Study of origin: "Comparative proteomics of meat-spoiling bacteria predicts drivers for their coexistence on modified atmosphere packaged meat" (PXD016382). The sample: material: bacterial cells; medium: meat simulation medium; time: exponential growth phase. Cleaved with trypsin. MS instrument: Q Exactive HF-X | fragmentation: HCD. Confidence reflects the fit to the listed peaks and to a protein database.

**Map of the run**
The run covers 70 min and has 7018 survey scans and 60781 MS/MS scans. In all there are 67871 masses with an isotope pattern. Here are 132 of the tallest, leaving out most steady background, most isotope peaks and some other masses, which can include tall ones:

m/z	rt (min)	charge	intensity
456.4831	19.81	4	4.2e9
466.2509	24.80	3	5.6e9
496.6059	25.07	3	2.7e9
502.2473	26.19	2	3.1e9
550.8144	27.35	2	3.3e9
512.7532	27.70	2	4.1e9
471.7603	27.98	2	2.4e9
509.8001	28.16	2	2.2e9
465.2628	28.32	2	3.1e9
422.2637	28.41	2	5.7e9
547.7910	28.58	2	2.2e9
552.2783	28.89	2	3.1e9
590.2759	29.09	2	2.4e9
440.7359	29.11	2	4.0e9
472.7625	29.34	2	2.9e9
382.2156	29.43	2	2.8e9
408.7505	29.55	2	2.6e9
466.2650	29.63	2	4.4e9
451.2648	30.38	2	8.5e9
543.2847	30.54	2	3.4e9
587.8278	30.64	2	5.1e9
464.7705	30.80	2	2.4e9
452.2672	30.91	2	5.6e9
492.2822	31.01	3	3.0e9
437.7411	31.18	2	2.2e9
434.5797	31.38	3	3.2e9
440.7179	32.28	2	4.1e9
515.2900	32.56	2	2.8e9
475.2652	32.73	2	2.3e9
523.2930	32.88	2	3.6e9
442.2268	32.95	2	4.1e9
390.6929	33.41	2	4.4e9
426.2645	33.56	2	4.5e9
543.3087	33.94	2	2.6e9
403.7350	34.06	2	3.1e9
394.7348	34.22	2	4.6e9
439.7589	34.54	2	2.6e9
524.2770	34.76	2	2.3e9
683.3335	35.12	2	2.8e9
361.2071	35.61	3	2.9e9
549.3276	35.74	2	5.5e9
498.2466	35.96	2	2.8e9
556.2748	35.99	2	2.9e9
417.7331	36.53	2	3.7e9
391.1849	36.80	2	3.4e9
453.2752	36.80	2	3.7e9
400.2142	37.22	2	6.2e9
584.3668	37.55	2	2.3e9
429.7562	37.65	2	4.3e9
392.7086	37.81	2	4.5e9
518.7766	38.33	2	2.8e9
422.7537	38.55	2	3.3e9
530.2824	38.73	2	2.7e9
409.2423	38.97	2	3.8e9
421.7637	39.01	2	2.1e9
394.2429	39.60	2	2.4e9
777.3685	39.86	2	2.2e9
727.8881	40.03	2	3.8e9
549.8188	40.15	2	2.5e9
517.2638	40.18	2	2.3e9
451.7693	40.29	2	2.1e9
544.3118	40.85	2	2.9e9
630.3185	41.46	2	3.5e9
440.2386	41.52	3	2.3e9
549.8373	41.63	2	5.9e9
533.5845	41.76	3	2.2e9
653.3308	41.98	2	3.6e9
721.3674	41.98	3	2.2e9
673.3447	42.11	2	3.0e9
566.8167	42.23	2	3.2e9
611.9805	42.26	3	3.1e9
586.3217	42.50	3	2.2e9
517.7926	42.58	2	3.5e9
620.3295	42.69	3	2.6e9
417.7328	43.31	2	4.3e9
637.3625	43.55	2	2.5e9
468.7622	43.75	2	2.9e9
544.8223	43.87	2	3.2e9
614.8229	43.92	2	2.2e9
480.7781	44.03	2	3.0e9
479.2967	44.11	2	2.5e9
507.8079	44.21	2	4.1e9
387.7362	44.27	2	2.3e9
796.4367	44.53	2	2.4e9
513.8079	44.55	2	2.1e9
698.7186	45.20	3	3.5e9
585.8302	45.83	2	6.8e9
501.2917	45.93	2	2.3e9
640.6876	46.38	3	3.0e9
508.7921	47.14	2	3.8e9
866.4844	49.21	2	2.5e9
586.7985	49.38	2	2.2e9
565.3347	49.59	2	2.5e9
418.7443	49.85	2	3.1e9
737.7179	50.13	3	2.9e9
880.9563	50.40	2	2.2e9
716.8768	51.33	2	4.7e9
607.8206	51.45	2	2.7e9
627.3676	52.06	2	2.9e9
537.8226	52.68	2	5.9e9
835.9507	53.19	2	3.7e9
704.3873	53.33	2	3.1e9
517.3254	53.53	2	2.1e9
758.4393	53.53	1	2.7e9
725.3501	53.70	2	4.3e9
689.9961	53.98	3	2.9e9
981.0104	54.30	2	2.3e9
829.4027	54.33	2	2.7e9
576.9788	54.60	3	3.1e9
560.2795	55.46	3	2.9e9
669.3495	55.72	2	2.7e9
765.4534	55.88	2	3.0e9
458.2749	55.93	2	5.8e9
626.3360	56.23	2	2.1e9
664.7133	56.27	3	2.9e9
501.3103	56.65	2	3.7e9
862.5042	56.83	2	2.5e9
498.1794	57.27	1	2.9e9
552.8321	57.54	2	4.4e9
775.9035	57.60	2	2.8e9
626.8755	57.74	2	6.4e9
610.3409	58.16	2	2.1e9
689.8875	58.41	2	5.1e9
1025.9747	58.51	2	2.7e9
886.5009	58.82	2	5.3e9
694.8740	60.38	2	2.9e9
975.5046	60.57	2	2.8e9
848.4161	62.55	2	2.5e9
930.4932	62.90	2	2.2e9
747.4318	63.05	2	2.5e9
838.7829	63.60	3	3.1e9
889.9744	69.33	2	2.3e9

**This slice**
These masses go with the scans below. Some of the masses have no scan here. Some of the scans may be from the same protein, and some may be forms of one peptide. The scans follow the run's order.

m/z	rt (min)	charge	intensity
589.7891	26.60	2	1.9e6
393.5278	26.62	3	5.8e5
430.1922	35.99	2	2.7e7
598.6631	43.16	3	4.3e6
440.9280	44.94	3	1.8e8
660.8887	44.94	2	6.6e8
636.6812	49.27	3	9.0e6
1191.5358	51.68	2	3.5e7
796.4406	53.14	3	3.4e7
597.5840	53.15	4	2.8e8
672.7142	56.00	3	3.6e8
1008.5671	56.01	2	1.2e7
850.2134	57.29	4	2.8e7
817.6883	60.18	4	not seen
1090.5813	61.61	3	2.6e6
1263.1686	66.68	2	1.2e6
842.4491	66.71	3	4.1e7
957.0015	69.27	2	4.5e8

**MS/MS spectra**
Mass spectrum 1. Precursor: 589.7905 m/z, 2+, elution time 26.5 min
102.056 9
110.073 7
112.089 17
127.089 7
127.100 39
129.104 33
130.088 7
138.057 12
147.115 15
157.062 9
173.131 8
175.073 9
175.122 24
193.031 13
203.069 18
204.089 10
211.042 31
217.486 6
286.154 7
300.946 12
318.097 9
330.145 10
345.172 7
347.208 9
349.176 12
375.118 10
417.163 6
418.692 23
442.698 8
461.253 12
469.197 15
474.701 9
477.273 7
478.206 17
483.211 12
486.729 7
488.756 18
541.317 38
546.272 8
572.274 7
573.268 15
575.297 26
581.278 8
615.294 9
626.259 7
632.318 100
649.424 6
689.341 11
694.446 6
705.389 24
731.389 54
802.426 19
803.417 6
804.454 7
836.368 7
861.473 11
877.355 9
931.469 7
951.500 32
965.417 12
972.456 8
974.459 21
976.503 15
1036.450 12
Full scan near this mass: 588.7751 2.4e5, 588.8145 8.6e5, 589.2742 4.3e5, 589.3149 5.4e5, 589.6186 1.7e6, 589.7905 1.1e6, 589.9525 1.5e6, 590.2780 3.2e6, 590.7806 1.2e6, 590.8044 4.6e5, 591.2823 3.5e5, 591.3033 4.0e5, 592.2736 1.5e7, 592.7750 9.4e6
Proposed peptides:
1. SDN[+0.9840]GVDLKSDK | 0.99
Protein: Chaperone protein DnaK (dnaK, A0AB35FWL2)
Fragment assignments:
102.056 9 n/a
110.073 7 n/a
112.089 17 n/a
127.089 7 n/a
127.100 39 n/a
129.104 33 y1-18
130.088 7 y1-17
138.057 12 n/a
147.115 15 y1
157.062 9 n/a
173.131 8 n/a
175.073 9 a2
175.122 24 n/a
193.031 13 n/a
203.069 18 b2
204.089 10 n/a
211.042 31 n/a
217.486 6 n/a
286.154 7 n/a
300.946 12 n/a
318.097 9 b3
330.145 10 n/a
345.172 7 n/a
347.208 9 n/a
349.176 12 y3
375.118 10 b4
417.163 6 n/a
418.692 23 n/a
442.698 8 n/a
461.253 12 n/a
469.197 15 n/a
474.701 9 n/a
477.273 7 y4
478.206 17 n/a
483.211 12 n/a
486.729 7 n/a
488.756 18 y9^2
541.317 38 n/a
546.272 8 y10^2
572.274 7 n/a
573.268 15 n/a
575.297 26 n/a
581.278 8 precursor-17^2
615.294 9 n/a
626.259 7 n/a
632.318 100 n/a
649.424 6 n/a
689.341 11 n/a
694.446 6 n/a
705.389 24 y6
731.389 54 n/a
802.426 19 n/a
803.417 6 n/a
804.454 7 y7
836.368 7 n/a
861.473 11 y8
877.355 9 n/a
931.469 7 n/a
951.500 32 n/a
965.417 12 n/a
972.456 8 n/a
974.459 21 n/a
976.503 15 y9
1036.450 12 n/a

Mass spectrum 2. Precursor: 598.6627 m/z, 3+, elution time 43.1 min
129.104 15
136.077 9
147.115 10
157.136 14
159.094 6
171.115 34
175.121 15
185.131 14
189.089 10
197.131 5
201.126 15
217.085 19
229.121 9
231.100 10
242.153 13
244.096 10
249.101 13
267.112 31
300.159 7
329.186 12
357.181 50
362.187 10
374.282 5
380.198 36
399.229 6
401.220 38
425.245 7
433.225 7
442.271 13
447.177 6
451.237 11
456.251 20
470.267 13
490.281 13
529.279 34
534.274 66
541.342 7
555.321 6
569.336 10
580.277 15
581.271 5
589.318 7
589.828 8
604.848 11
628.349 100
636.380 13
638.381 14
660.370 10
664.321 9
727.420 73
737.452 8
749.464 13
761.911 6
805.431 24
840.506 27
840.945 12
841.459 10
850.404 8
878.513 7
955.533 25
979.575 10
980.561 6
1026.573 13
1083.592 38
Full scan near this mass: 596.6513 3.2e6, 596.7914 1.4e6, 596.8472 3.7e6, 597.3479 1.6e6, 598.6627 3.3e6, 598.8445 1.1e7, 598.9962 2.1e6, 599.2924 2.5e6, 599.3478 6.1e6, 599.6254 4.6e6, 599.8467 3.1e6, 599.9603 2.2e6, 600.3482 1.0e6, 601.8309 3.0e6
Proposed peptides:
1. IASGEQGPLHLQTSLSR | 0.75
Protein: Chaperone protein DnaK (dnaK, A0AB35FWL2), if the peptide is right
Fragment assignments:
129.104 15 n/a
136.077 9 n/a
147.115 10 n/a
157.136 14 a2
159.094 6 n/a
171.115 34 n/a
175.121 15 y1
185.131 14 b2
189.089 10 n/a
197.131 5 n/a
201.126 15 n/a
217.085 19 n/a
229.121 9 n/a
231.100 10 n/a
242.153 13 n/a
244.096 10 n/a
249.101 13 n/a
267.112 31 n/a
300.159 7 n/a
329.186 12 b4
357.181 50 n/a
362.187 10 n/a
374.282 5 n/a
380.198 36 n/a
399.229 6 n/a
401.220 38 n/a
425.245 7 n/a
433.225 7 n/a
442.271 13 n/a
447.177 6 n/a
451.237 11 n/a
456.251 20 n/a
470.267 13 n/a
490.281 13 n/a
529.279 34 n/a
534.274 66 n/a
541.342 7 n/a
555.321 6 n/a
569.336 10 n/a
580.277 15 n/a
581.271 5 n/a
589.318 7 n/a
589.828 8 n/a
604.848 11 y11^2
628.349 100 n/a
636.380 13 n/a
638.381 14 n/a
660.370 10 y12-17^2
664.321 9 n/a
727.420 73 n/a
737.452 8 n/a
749.464 13 n/a
761.911 6 y14^2
805.431 24 y15^2
840.506 27 n/a
840.945 12 y16^2
841.459 10 n/a
850.404 8 n/a
878.513 7 n/a
955.533 25 n/a
979.575 10 n/a
980.561 6 n/a
1026.573 13 n/a
1083.592 38 n/a

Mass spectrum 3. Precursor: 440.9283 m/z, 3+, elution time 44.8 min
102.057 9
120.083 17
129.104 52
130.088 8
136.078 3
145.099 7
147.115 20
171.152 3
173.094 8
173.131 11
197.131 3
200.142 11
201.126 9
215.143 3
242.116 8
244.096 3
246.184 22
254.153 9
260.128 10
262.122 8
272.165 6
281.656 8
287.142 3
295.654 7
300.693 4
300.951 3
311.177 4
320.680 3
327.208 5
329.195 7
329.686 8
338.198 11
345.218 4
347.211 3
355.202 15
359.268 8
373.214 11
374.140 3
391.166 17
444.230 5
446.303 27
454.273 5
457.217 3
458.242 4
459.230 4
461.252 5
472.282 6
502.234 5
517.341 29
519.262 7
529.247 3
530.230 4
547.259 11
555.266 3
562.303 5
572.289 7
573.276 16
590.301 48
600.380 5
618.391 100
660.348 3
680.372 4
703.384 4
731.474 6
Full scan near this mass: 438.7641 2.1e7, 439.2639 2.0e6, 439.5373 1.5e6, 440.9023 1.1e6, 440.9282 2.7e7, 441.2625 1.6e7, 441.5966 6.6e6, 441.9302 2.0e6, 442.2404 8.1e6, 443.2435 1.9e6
Proposed peptides:
1. AKFNEITASLVK | 0.99
Protein: Chaperone protein DnaK (dnaK, A0AB35FWL2)
Fragment assignments:
102.057 9 E immonium
120.083 17 F immonium
129.104 52 y1-18
130.088 8 y1-17
136.078 3 n/a
145.099 7 int TA-28
147.115 20 y1
171.152 3 n/a
173.094 8 int TA
173.131 11 int SL-28
197.131 3 n/a
200.142 11 b2
201.126 9 int SL
215.143 3 y4-17^2
242.116 8 int TAS-18
244.096 3 int NE
246.184 22 y2
254.153 9 int ASL-18
260.128 10 int TAS
262.122 8 int FN
272.165 6 int ASL
281.656 8 n/a
287.142 3 b5-17^2
295.654 7 b5^2
300.693 4 y6-18^2
300.951 3 n/a
311.177 4 n/a
320.680 3 n/a
327.208 5 n/a
329.195 7 n/a
329.686 8 n/a
338.198 11 n/a
345.218 4 n/a
347.211 3 b3
355.202 15 n/a
359.268 8 y3
373.214 11 int ITAS
374.140 3 n/a
391.166 17 int FNE
444.230 5 b4-17
446.303 27 y4
454.273 5 n/a
457.217 3 n/a
458.242 4 n/a
459.230 4 n/a
461.252 5 b4
472.282 6 n/a
502.234 5 n/a
517.341 29 y5
519.262 7 int KFNE
529.247 3 n/a
530.230 4 n/a
547.259 11 n/a
555.266 3 n/a
562.303 5 a5
572.289 7 b5-18
573.276 16 b5-17
590.301 48 b5
600.380 5 y6-18
618.391 100 y6
660.348 3 n/a
680.372 4 n/a
703.384 4 b6
731.474 6 y7

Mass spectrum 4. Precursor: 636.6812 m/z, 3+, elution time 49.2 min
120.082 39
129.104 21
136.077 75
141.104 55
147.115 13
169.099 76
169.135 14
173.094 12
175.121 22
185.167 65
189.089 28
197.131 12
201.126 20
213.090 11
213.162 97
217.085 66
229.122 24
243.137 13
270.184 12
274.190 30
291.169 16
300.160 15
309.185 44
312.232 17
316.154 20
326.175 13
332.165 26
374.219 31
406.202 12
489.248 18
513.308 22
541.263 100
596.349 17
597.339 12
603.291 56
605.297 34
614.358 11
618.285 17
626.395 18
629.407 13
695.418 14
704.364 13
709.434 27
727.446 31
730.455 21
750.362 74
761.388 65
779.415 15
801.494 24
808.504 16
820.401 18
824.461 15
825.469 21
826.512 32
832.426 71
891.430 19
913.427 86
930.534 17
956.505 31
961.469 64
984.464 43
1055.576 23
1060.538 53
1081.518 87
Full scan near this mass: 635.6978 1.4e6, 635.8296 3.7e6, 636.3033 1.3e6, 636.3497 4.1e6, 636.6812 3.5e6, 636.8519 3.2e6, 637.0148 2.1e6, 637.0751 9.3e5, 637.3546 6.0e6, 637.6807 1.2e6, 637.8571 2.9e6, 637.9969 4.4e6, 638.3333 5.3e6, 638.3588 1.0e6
Proposed peptides:
1. VDKAVITVPAYFNDAQR picked at isotope +1 | 0.99
Protein: Chaperone protein DnaK (dnaK, A0AB35FWL2)
Fragment assignments:
120.082 39 F immonium
129.104 21 n/a
136.077 75 Y immonium
141.104 55 n/a
147.115 13 n/a
169.099 76 n/a
169.135 14 n/a
173.094 12 n/a
175.121 22 y1
185.167 65 n/a
189.089 28 n/a
197.131 12 n/a
201.126 20 n/a
213.090 11 n/a
213.162 97 n/a
217.085 66 n/a
229.122 24 n/a
243.137 13 n/a
270.184 12 n/a
274.190 30 n/a
291.169 16 n/a
300.160 15 n/a
309.185 44 n/a
312.232 17 n/a
316.154 20 n/a
326.175 13 b3-17
332.165 26 int PAY
374.219 31 y3
406.202 12 n/a
489.248 18 y4
513.308 22 b5
541.263 100 y9^2
596.349 17 n/a
597.339 12 n/a
603.291 56 y5
605.297 34 n/a
614.358 11 n/a
618.285 17 n/a
626.395 18 b6
629.407 13 n/a
695.418 14 n/a
704.364 13 n/a
709.434 27 b7-18
727.446 31 b7
730.455 21 n/a
750.362 74 y6
761.388 65 n/a
779.415 15 n/a
801.494 24 n/a
808.504 16 b8-18
820.401 18 n/a
824.461 15 n/a
825.469 21 n/a
826.512 32 b8
832.426 71 n/a
891.430 19 n/a
913.427 86 y7
930.534 17 n/a
956.505 31 n/a
961.469 64 n/a
984.464 43 y8
1055.576 23 n/a
1060.538 53 n/a
1081.518 87 y9

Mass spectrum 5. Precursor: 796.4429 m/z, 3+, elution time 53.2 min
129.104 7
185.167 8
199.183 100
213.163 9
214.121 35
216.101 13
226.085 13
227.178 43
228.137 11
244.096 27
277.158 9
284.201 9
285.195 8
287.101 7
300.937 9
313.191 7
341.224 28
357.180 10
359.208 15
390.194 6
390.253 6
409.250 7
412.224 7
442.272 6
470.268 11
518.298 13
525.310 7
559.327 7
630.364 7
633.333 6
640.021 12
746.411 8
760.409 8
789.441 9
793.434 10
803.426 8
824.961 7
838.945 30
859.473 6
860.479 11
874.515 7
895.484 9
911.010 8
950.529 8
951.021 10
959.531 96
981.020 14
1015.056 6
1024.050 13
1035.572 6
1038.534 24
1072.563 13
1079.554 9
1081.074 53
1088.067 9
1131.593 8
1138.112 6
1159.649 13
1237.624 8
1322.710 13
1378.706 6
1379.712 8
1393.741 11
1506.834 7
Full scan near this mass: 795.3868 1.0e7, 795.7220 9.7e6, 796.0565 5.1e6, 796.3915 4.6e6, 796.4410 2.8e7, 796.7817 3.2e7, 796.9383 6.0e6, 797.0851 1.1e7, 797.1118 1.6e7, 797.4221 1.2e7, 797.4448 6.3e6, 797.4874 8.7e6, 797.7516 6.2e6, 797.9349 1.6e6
Proposed peptides:
1. IINEPTAAALAYGLDKLDKNEK | 0.99
Protein: Chaperone protein DnaK (dnaK, A0AB35FWL2)
Fragment assignments:
129.104 7 y1-18
185.167 8 n/a
199.183 100 a2
213.163 9 n/a
214.121 35 int AAA
216.101 13 int NE-28
226.085 13 int NE-18
227.178 43 b2
228.137 11 int IN
244.096 27 int NE
277.158 9 n/a
284.201 9 n/a
285.195 8 n/a
287.101 7 n/a
300.937 9 n/a
313.191 7 n/a
341.224 28 b3
357.180 10 int INE
359.208 15 n/a
390.194 6 n/a
390.253 6 n/a
409.250 7 n/a
412.224 7 int PTAAA
442.272 6 a4
470.268 11 b4
518.298 13 y4
525.310 7 int PTAAAL
559.327 7 n/a
630.364 7 n/a
633.333 6 y5
640.021 12 n/a
746.411 8 y6
760.409 8 n/a
789.441 9 y14^2
793.434 10 n/a
803.426 8 n/a
824.961 7 y15^2
838.945 30 n/a
859.473 6 n/a
860.479 11 y16^2
874.515 7 y7
895.484 9 n/a
911.010 8 y17^2
950.529 8 y18-18^2
951.021 10 y18-17^2
959.531 96 y18^2
981.020 14 n/a
1015.056 6 y19-18^2
1024.050 13 y19^2
1035.572 6 n/a
1038.534 24 n/a
1072.563 13 y20-17^2
1079.554 9 n/a
1081.074 53 y20^2
1088.067 9 n/a
1131.593 8 n/a
1138.112 6 n/a
1159.649 13 y10
1237.624 8 n/a
1322.710 13 y11
1378.706 6 n/a
1379.712 8 n/a
1393.741 11 y12
1506.834 7 y13
Probably co-isolated: IVAAGTGYVLNDGSVR/2 at m/z 796.44, with 213.163 is b2, 284.201 is b3, 760.409 is y7, 859.473 is y8, 1079.554 is y10, 1237.624 is y12, 1379.712 is y14

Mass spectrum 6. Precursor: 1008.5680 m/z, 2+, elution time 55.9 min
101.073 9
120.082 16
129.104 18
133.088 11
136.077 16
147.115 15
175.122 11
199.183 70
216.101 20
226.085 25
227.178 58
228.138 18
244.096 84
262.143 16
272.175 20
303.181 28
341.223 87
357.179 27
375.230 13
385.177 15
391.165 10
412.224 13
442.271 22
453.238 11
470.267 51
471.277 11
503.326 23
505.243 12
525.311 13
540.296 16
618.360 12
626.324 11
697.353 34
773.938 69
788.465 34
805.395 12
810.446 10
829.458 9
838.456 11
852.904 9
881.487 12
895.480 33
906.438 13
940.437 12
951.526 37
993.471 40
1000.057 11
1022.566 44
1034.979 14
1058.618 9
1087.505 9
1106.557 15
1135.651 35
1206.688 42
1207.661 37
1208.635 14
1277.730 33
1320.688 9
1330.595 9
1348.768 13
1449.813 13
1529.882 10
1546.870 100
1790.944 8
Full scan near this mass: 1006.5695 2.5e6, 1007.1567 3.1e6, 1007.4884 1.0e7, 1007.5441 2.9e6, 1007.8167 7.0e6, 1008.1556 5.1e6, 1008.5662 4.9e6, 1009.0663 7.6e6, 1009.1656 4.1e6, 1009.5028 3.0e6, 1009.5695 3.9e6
Against scan 5, this peptide measures about 371.19 Da lighter. The peaks in common include scan 5's b2, b3 and b4. Shifted by that mass: scan 5's y4 to 147.115 (y1 here), y5 to 262.143 (y2 here), y6 to 375.230 (y3 here), y7 to 503.326 (y4 here), y10 to 788.465 (y7 here).
Proposed peptides:
1. IINEPTAAALAYGLDKLDK | 0.99
Protein: Chaperone protein DnaK (dnaK, A0AB35FWL2)
Fragment assignments:
101.073 9 n/a
120.082 16 n/a
129.104 18 y1-18
133.088 11 n/a
136.077 16 Y immonium
147.115 15 y1
175.122 11 n/a
199.183 70 a2
216.101 20 int NE-28
226.085 25 int NE-18
227.178 58 b2
228.138 18 int IN
244.096 84 int NE
262.143 16 y2
272.175 20 n/a
303.181 28 n/a
341.223 87 b3
357.179 27 int INE
375.230 13 y3
385.177 15 n/a
391.165 10 n/a
412.224 13 int PTAAA
442.271 22 a4
453.238 11 b4-17
470.267 51 b4
471.277 11 n/a
503.326 23 y4
505.243 12 n/a
525.311 13 int PTAAAL
540.296 16 n/a
618.360 12 y5
626.324 11 n/a
697.353 34 n/a
773.938 69 y15^2
788.465 34 y7
805.395 12 n/a
810.446 10 b8
829.458 9 y16-18^2
838.456 11 y16^2
852.904 9 n/a
881.487 12 b9
895.480 33 y17^2
906.438 13 n/a
940.437 12 n/a
951.526 37 y8
993.471 40 n/a
1000.057 11 precursor-17^2
1022.566 44 y9
1034.979 14 n/a
1058.618 9 n/a
1087.505 9 n/a
1106.557 15 n/a
1135.651 35 y10
1206.688 42 y11
1207.661 37 n/a
1208.635 14 n/a
1277.730 33 y12
1320.688 9 n/a
1330.595 9 n/a
1348.768 13 y13
1449.813 13 y14
1529.882 10 n/a
1546.870 100 y15
1790.944 8 n/a

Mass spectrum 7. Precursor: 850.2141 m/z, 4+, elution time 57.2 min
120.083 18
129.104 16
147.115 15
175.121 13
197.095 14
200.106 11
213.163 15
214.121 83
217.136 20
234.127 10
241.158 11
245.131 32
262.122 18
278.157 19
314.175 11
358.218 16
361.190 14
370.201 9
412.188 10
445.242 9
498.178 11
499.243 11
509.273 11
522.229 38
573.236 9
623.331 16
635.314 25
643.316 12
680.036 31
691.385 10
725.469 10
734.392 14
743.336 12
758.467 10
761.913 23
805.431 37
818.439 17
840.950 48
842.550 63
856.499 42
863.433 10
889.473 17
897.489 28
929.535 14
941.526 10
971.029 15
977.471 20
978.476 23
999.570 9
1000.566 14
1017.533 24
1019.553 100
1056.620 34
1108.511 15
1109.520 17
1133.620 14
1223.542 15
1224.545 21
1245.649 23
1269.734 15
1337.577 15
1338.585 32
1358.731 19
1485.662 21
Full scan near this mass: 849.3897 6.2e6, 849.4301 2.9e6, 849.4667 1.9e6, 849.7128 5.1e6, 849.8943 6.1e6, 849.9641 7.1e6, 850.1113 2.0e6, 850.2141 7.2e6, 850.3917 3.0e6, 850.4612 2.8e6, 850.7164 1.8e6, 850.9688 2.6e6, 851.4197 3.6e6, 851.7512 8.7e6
Proposed peptides:
1. KTLSSATEAQIDLPFIASGEQGPLHLQTSLSR picked at isotope +2 | 0.90
Protein: Chaperone protein DnaK (dnaK, A0AB35FWL2)
Fragment assignments:
120.083 18 F immonium
129.104 16 n/a
147.115 15 n/a
175.121 13 y1
197.095 14 n/a
200.106 11 n/a
213.163 15 n/a
214.121 83 n/a
217.136 20 n/a
234.127 10 n/a
241.158 11 n/a
245.131 32 y2-17
262.122 18 n/a
278.157 19 n/a
314.175 11 n/a
358.218 16 y3-17
361.190 14 n/a
370.201 9 n/a
412.188 10 int EQGP
445.242 9 b9^2
498.178 11 n/a
499.243 11 n/a
509.273 11 b10^2
522.229 38 n/a
573.236 9 n/a
623.331 16 b12^2
635.314 25 n/a
643.316 12 n/a
680.036 31 y19^3
691.385 10 y6
725.469 10 n/a
734.392 14 n/a
743.336 12 n/a
758.467 10 n/a
761.913 23 y14^2
805.431 37 y15^2
818.439 17 b8
840.950 48 y16^2
842.550 63 n/a
856.499 42 n/a
863.433 10 n/a
889.473 17 b9
897.489 28 y17^2
929.535 14 n/a
941.526 10 y8
971.029 15 y18^2
977.471 20 n/a
978.476 23 n/a
999.570 9 n/a
1000.566 14 n/a
1017.533 24 b10
1019.553 100 y19^2
1056.620 34 n/a
1108.511 15 n/a
1109.520 17 n/a
1133.620 14 y21^2
1223.542 15 n/a
1224.545 21 n/a
1245.649 23 b12
1269.734 15 n/a
1337.577 15 n/a
1338.585 32 n/a
1358.731 19 b13
1485.662 21 n/a

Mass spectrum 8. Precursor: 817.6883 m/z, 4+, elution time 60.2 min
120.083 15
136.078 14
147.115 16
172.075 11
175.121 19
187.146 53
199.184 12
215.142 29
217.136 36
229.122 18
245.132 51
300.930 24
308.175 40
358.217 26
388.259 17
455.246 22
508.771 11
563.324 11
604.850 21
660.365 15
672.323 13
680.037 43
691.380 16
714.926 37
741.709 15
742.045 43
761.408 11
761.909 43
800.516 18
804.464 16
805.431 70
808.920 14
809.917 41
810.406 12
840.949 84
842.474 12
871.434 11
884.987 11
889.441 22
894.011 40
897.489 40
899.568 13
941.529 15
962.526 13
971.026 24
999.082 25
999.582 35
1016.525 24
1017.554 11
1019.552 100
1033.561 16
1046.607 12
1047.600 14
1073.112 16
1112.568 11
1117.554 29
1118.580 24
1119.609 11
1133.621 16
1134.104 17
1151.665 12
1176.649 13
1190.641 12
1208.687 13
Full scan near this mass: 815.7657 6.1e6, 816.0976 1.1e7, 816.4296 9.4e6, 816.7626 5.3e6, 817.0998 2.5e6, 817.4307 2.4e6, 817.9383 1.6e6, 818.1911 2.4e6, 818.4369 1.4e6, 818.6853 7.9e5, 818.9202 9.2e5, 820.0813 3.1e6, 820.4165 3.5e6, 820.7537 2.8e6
Proposed peptides:
1. TLSSATEAQIDLPFIASGEQGPLHLQTSLSR | 0.99
Protein: Chaperone protein DnaK (dnaK, A0AB35FWL2)
Fragment assignments:
120.083 15 F immonium
136.078 14 n/a
147.115 16 n/a
172.075 11 n/a
175.121 19 y1
187.146 53 a2
199.184 12 n/a
215.142 29 b2
217.136 36 n/a
229.122 18 int ID
245.132 51 y2-17
300.930 24 n/a
308.175 40 n/a
358.217 26 y3-17
388.259 17 n/a
455.246 22 n/a
508.771 11 n/a
563.324 11 y5
604.850 21 y11^2
660.365 15 y12-17^2
672.323 13 b7-18
680.037 43 y19^3
691.380 16 y6
714.926 37 n/a
741.709 15 n/a
742.045 43 n/a
761.408 11 n/a
761.909 43 y14^2
800.516 18 n/a
804.464 16 y7
805.431 70 y15^2
808.920 14 n/a
809.917 41 n/a
810.406 12 n/a
840.949 84 y16^2
842.474 12 n/a
871.434 11 b9-18
884.987 11 n/a
889.441 22 b9
894.011 40 n/a
897.489 40 y17^2
899.568 13 n/a
941.529 15 y8
962.526 13 n/a
971.026 24 y18^2
999.082 25 n/a
999.582 35 n/a
1016.525 24 n/a
1017.554 11 n/a
1019.552 100 y19^2
1033.561 16 n/a
1046.607 12 n/a
1047.600 14 n/a
1073.112 16 n/a
1112.568 11 n/a
1117.554 29 b11
1118.580 24 n/a
1119.609 11 n/a
1133.621 16 y21^2
1134.104 17 n/a
1151.665 12 y10
1176.649 13 n/a
1190.641 12 n/a
1208.687 13 y11

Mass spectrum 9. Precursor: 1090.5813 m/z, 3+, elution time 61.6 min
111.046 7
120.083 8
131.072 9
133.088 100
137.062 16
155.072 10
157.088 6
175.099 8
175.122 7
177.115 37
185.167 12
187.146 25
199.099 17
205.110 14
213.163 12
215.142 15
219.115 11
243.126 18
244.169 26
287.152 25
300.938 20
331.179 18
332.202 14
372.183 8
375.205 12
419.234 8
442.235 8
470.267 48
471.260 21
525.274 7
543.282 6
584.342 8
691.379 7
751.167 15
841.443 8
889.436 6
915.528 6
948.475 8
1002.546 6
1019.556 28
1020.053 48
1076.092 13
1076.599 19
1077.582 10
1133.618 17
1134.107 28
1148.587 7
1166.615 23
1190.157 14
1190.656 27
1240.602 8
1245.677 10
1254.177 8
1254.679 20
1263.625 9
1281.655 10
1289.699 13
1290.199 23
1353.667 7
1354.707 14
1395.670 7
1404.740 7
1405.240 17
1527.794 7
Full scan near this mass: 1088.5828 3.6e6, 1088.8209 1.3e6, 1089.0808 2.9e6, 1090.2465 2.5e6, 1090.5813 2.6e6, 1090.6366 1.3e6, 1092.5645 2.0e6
Proposed peptides:
1. TLSSATEAQIDLPFIASGEQ[+0.9840]GPLHLQTSLSR picked at isotope +1 | 0.50
2. TLSSATEAQIDLPFIASGEQGPLHLQTSLSR picked at isotope +2 | 0.35
Protein: Chaperone protein DnaK (dnaK, A0AB35FWL2)
Fragment assignments under the best match:
111.046 7 n/a
120.083 8 F immonium
131.072 9 n/a
133.088 100 n/a
137.062 16 n/a
155.072 10 n/a
157.088 6 n/a
175.099 8 n/a
175.122 7 y1
177.115 37 n/a
185.167 12 n/a
187.146 25 a2
199.099 17 n/a
205.110 14 n/a
213.163 12 n/a
215.142 15 b2
219.115 11 n/a
243.126 18 n/a
244.169 26 n/a
287.152 25 n/a
300.938 20 n/a
331.179 18 n/a
332.202 14 int FIA
372.183 8 n/a
375.205 12 n/a
419.234 8 int FIAS
442.235 8 b5-18
470.267 48 int QIDL
471.260 21 y8^2
525.274 7 n/a
543.282 6 b6-18
584.342 8 n/a
691.379 7 y6
751.167 15 n/a
841.443 8 y16^2
889.436 6 b9
915.528 6 n/a
948.475 8 n/a
1002.546 6 n/a
1019.556 28 n/a
1020.053 48 y19^2
1076.092 13 n/a
1076.599 19 y20^2
1077.582 10 n/a
1133.618 17 n/a
1134.107 28 y21^2
1148.587 7 n/a
1166.615 23 n/a
1190.157 14 n/a
1190.656 27 y22^2
1240.602 8 n/a
1245.677 10 y23-18^2
1254.177 8 n/a
1254.679 20 y23^2
1263.625 9 n/a
1281.655 10 n/a
1289.699 13 n/a
1290.199 23 y24^2
1353.667 7 n/a
1354.707 14 y25^2
1395.670 7 n/a
1404.740 7 n/a
1405.240 17 y26^2
1527.794 7 y29^2

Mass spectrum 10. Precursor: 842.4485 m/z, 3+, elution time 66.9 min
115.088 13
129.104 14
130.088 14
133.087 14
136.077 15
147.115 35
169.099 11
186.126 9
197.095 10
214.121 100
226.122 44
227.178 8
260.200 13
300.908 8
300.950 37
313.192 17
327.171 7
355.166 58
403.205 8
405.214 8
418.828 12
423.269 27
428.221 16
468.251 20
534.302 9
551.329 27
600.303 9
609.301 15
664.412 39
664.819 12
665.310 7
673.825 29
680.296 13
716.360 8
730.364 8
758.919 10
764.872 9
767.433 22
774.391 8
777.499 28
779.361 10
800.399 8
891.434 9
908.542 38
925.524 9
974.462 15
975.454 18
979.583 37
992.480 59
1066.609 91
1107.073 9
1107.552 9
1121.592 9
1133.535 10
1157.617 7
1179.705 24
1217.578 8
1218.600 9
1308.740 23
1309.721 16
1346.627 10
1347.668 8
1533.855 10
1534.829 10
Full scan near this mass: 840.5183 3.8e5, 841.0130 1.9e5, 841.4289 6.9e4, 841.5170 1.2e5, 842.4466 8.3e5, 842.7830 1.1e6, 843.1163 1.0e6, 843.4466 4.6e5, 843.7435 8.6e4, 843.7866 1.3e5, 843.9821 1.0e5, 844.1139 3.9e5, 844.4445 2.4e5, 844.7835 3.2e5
Proposed peptides:
1. VNVDGKDYTPQEISAMILQYIK | 0.99
Protein: Chaperone protein DnaK (dnaK, A0AB35FWL2)
Fragment assignments:
115.088 13 n/a
129.104 14 y1-18
130.088 14 y1-17
133.087 14 n/a
136.077 15 Y immonium
147.115 35 y1
169.099 11 n/a
186.126 9 a2
197.095 10 b2-17
214.121 100 b2
226.122 44 int PQ
227.178 8 int IL
260.200 13 y2
300.908 8 n/a
300.950 37 n/a
313.192 17 b3
327.171 7 int TPQ
355.166 58 int PQE
403.205 8 int ISAM
405.214 8 n/a
418.828 12 n/a
423.269 27 y3
428.221 16 b4
468.251 20 int PQEI
534.302 9 y4-17
551.329 27 y4
600.303 9 b11-18^2
609.301 15 b11^2
664.412 39 y5
664.819 12 b12-18^2
665.310 7 b12-17^2
673.825 29 b12^2
680.296 13 n/a
716.360 8 n/a
730.364 8 b13^2
758.919 10 y13-17^2
764.872 9 b14-18^2
767.433 22 y13^2
774.391 8 n/a
777.499 28 y6
779.361 10 n/a
800.399 8 b15-18^2
891.434 9 b8
908.542 38 y7
925.524 9 n/a
974.462 15 b9-18
975.454 18 b9-17
979.583 37 y8
992.480 59 b9
1066.609 91 y9
1107.073 9 y19^2
1107.552 9 n/a
1121.592 9 n/a
1133.535 10 n/a
1157.617 7 n/a
1179.705 24 y10
1217.578 8 n/a
1218.600 9 n/a
1308.740 23 y11
1309.721 16 n/a
1346.627 10 b12
1347.668 8 n/a
1533.855 10 y13
1534.829 10 n/a

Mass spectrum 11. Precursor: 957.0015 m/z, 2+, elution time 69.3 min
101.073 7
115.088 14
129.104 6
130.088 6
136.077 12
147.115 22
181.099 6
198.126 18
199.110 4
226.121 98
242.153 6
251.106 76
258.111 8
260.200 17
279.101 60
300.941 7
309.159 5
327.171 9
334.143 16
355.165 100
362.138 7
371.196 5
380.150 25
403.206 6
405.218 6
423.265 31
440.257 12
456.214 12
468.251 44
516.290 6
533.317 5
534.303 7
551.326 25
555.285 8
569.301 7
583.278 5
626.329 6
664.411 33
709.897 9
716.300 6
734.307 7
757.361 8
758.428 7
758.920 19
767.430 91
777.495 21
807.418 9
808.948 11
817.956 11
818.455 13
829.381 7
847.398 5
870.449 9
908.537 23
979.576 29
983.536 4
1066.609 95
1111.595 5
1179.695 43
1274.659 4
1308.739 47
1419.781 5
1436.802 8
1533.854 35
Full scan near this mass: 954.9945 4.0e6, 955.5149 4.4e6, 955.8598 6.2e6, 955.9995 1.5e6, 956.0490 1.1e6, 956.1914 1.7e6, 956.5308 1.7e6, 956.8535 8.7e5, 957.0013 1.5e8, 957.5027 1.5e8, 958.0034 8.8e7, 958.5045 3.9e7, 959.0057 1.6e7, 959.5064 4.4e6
Compared with scan 10, the neutral mass is about 612.34 Da lighter. Recurring here: scan 10's y6, y7, y8, y9, y10, y11, y13 and y13^2. Shifted by that mass: scan 10's b8 to 279.101 (b2 here), b9 to 380.150 (b3 here), b12 to 734.307 (b6 here).
Proposed peptides:
1. DYTPQEISAMILQYIK | 0.99
Protein: Chaperone protein DnaK (dnaK, A0AB35FWL2)
Fragment assignments:
101.073 7 Q immonium
115.088 14 n/a
129.104 6 y1-18
130.088 6 y1-17
136.077 12 Y immonium
147.115 22 y1
181.099 6 int TP-18
198.126 18 int PQ-28
199.110 4 int TP
226.121 98 int PQ
242.153 6 int LQ
251.106 76 a2
258.111 8 int QE
260.200 17 y2
279.101 60 b2
300.941 7 n/a
309.159 5 int TPQ-18
327.171 9 int TPQ
334.143 16 n/a
355.165 100 int PQE
362.138 7 b3-18
371.196 5 int QEI
380.150 25 b3
403.206 6 int ISAM
405.218 6 int LQY
423.265 31 y3
440.257 12 n/a
456.214 12 int TPQE
468.251 44 int PQEI
516.290 6 n/a
533.317 5 y4-18
534.303 7 y4-17
551.326 25 y4
555.285 8 int PQEIS
569.301 7 n/a
583.278 5 n/a
626.329 6 n/a
664.411 33 y5
709.897 9 y12-18^2
716.300 6 b6-18
734.307 7 b6
757.361 8 n/a
758.428 7 y13-18^2
758.920 19 y13-17^2
767.430 91 y13^2
777.495 21 y6
807.418 9 n/a
808.948 11 y14-18^2
817.956 11 y14^2
818.455 13 y14^2 13C
829.381 7 b7-18
847.398 5 b7
870.449 9 n/a
908.537 23 y7
979.576 29 y8
983.536 4 n/a
1066.609 95 y9
1111.595 5 n/a
1179.695 43 y10
1274.659 4 n/a
1308.739 47 y11
1419.781 5 y12-17
1436.802 8 y12
1533.854 35 y13

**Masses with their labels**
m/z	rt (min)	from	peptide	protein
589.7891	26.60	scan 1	SDN[+0.9840]GVDLKSDK	dnaK
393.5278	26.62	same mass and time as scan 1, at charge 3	SDN[+0.9840]GVDLKSDK	dnaK
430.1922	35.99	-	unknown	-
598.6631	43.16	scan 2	IASGEQGPLHLQTSLSR (uncertain)	dnaK, if the peptide is right
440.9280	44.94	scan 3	AKFNEITASLVK	dnaK
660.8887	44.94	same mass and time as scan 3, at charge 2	AKFNEITASLVK	dnaK
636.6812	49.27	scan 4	VDKAVITVPAYFNDAQR picked at isotope +1	dnaK
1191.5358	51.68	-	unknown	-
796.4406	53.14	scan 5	IINEPTAAALAYGLDKLDKNEK	dnaK
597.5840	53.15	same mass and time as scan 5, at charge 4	IINEPTAAALAYGLDKLDKNEK	dnaK
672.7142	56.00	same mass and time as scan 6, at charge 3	IINEPTAAALAYGLDKLDK	dnaK
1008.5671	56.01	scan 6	IINEPTAAALAYGLDKLDK	dnaK
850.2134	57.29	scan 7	KTLSSATEAQIDLPFIASGEQGPLHLQTSLSR picked at isotope +2	dnaK
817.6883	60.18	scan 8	TLSSATEAQIDLPFIASGEQGPLHLQTSLSR	dnaK
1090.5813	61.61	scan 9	TLSSATEAQIDLPFIASGEQ[+0.9840]GPLHLQTSLSR picked at isotope +1 (uncertain)	dnaK
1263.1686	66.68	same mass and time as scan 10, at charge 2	VNVDGKDYTPQEISAMILQYIK	dnaK
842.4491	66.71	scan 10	VNVDGKDYTPQEISAMILQYIK	dnaK
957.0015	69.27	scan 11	DYTPQEISAMILQYIK	dnaK

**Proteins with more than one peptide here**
- Scans 1, 3, 4, 5, 6, 7, 8, 9, 10 and 11: 9 peptides of Chaperone protein DnaK (dnaK, A0AB35FWL2). These scans cover residues 78-99, 110-126, 143-164, 217-227 and 242-285 of its 614 residues. Scan 2 may belong here too.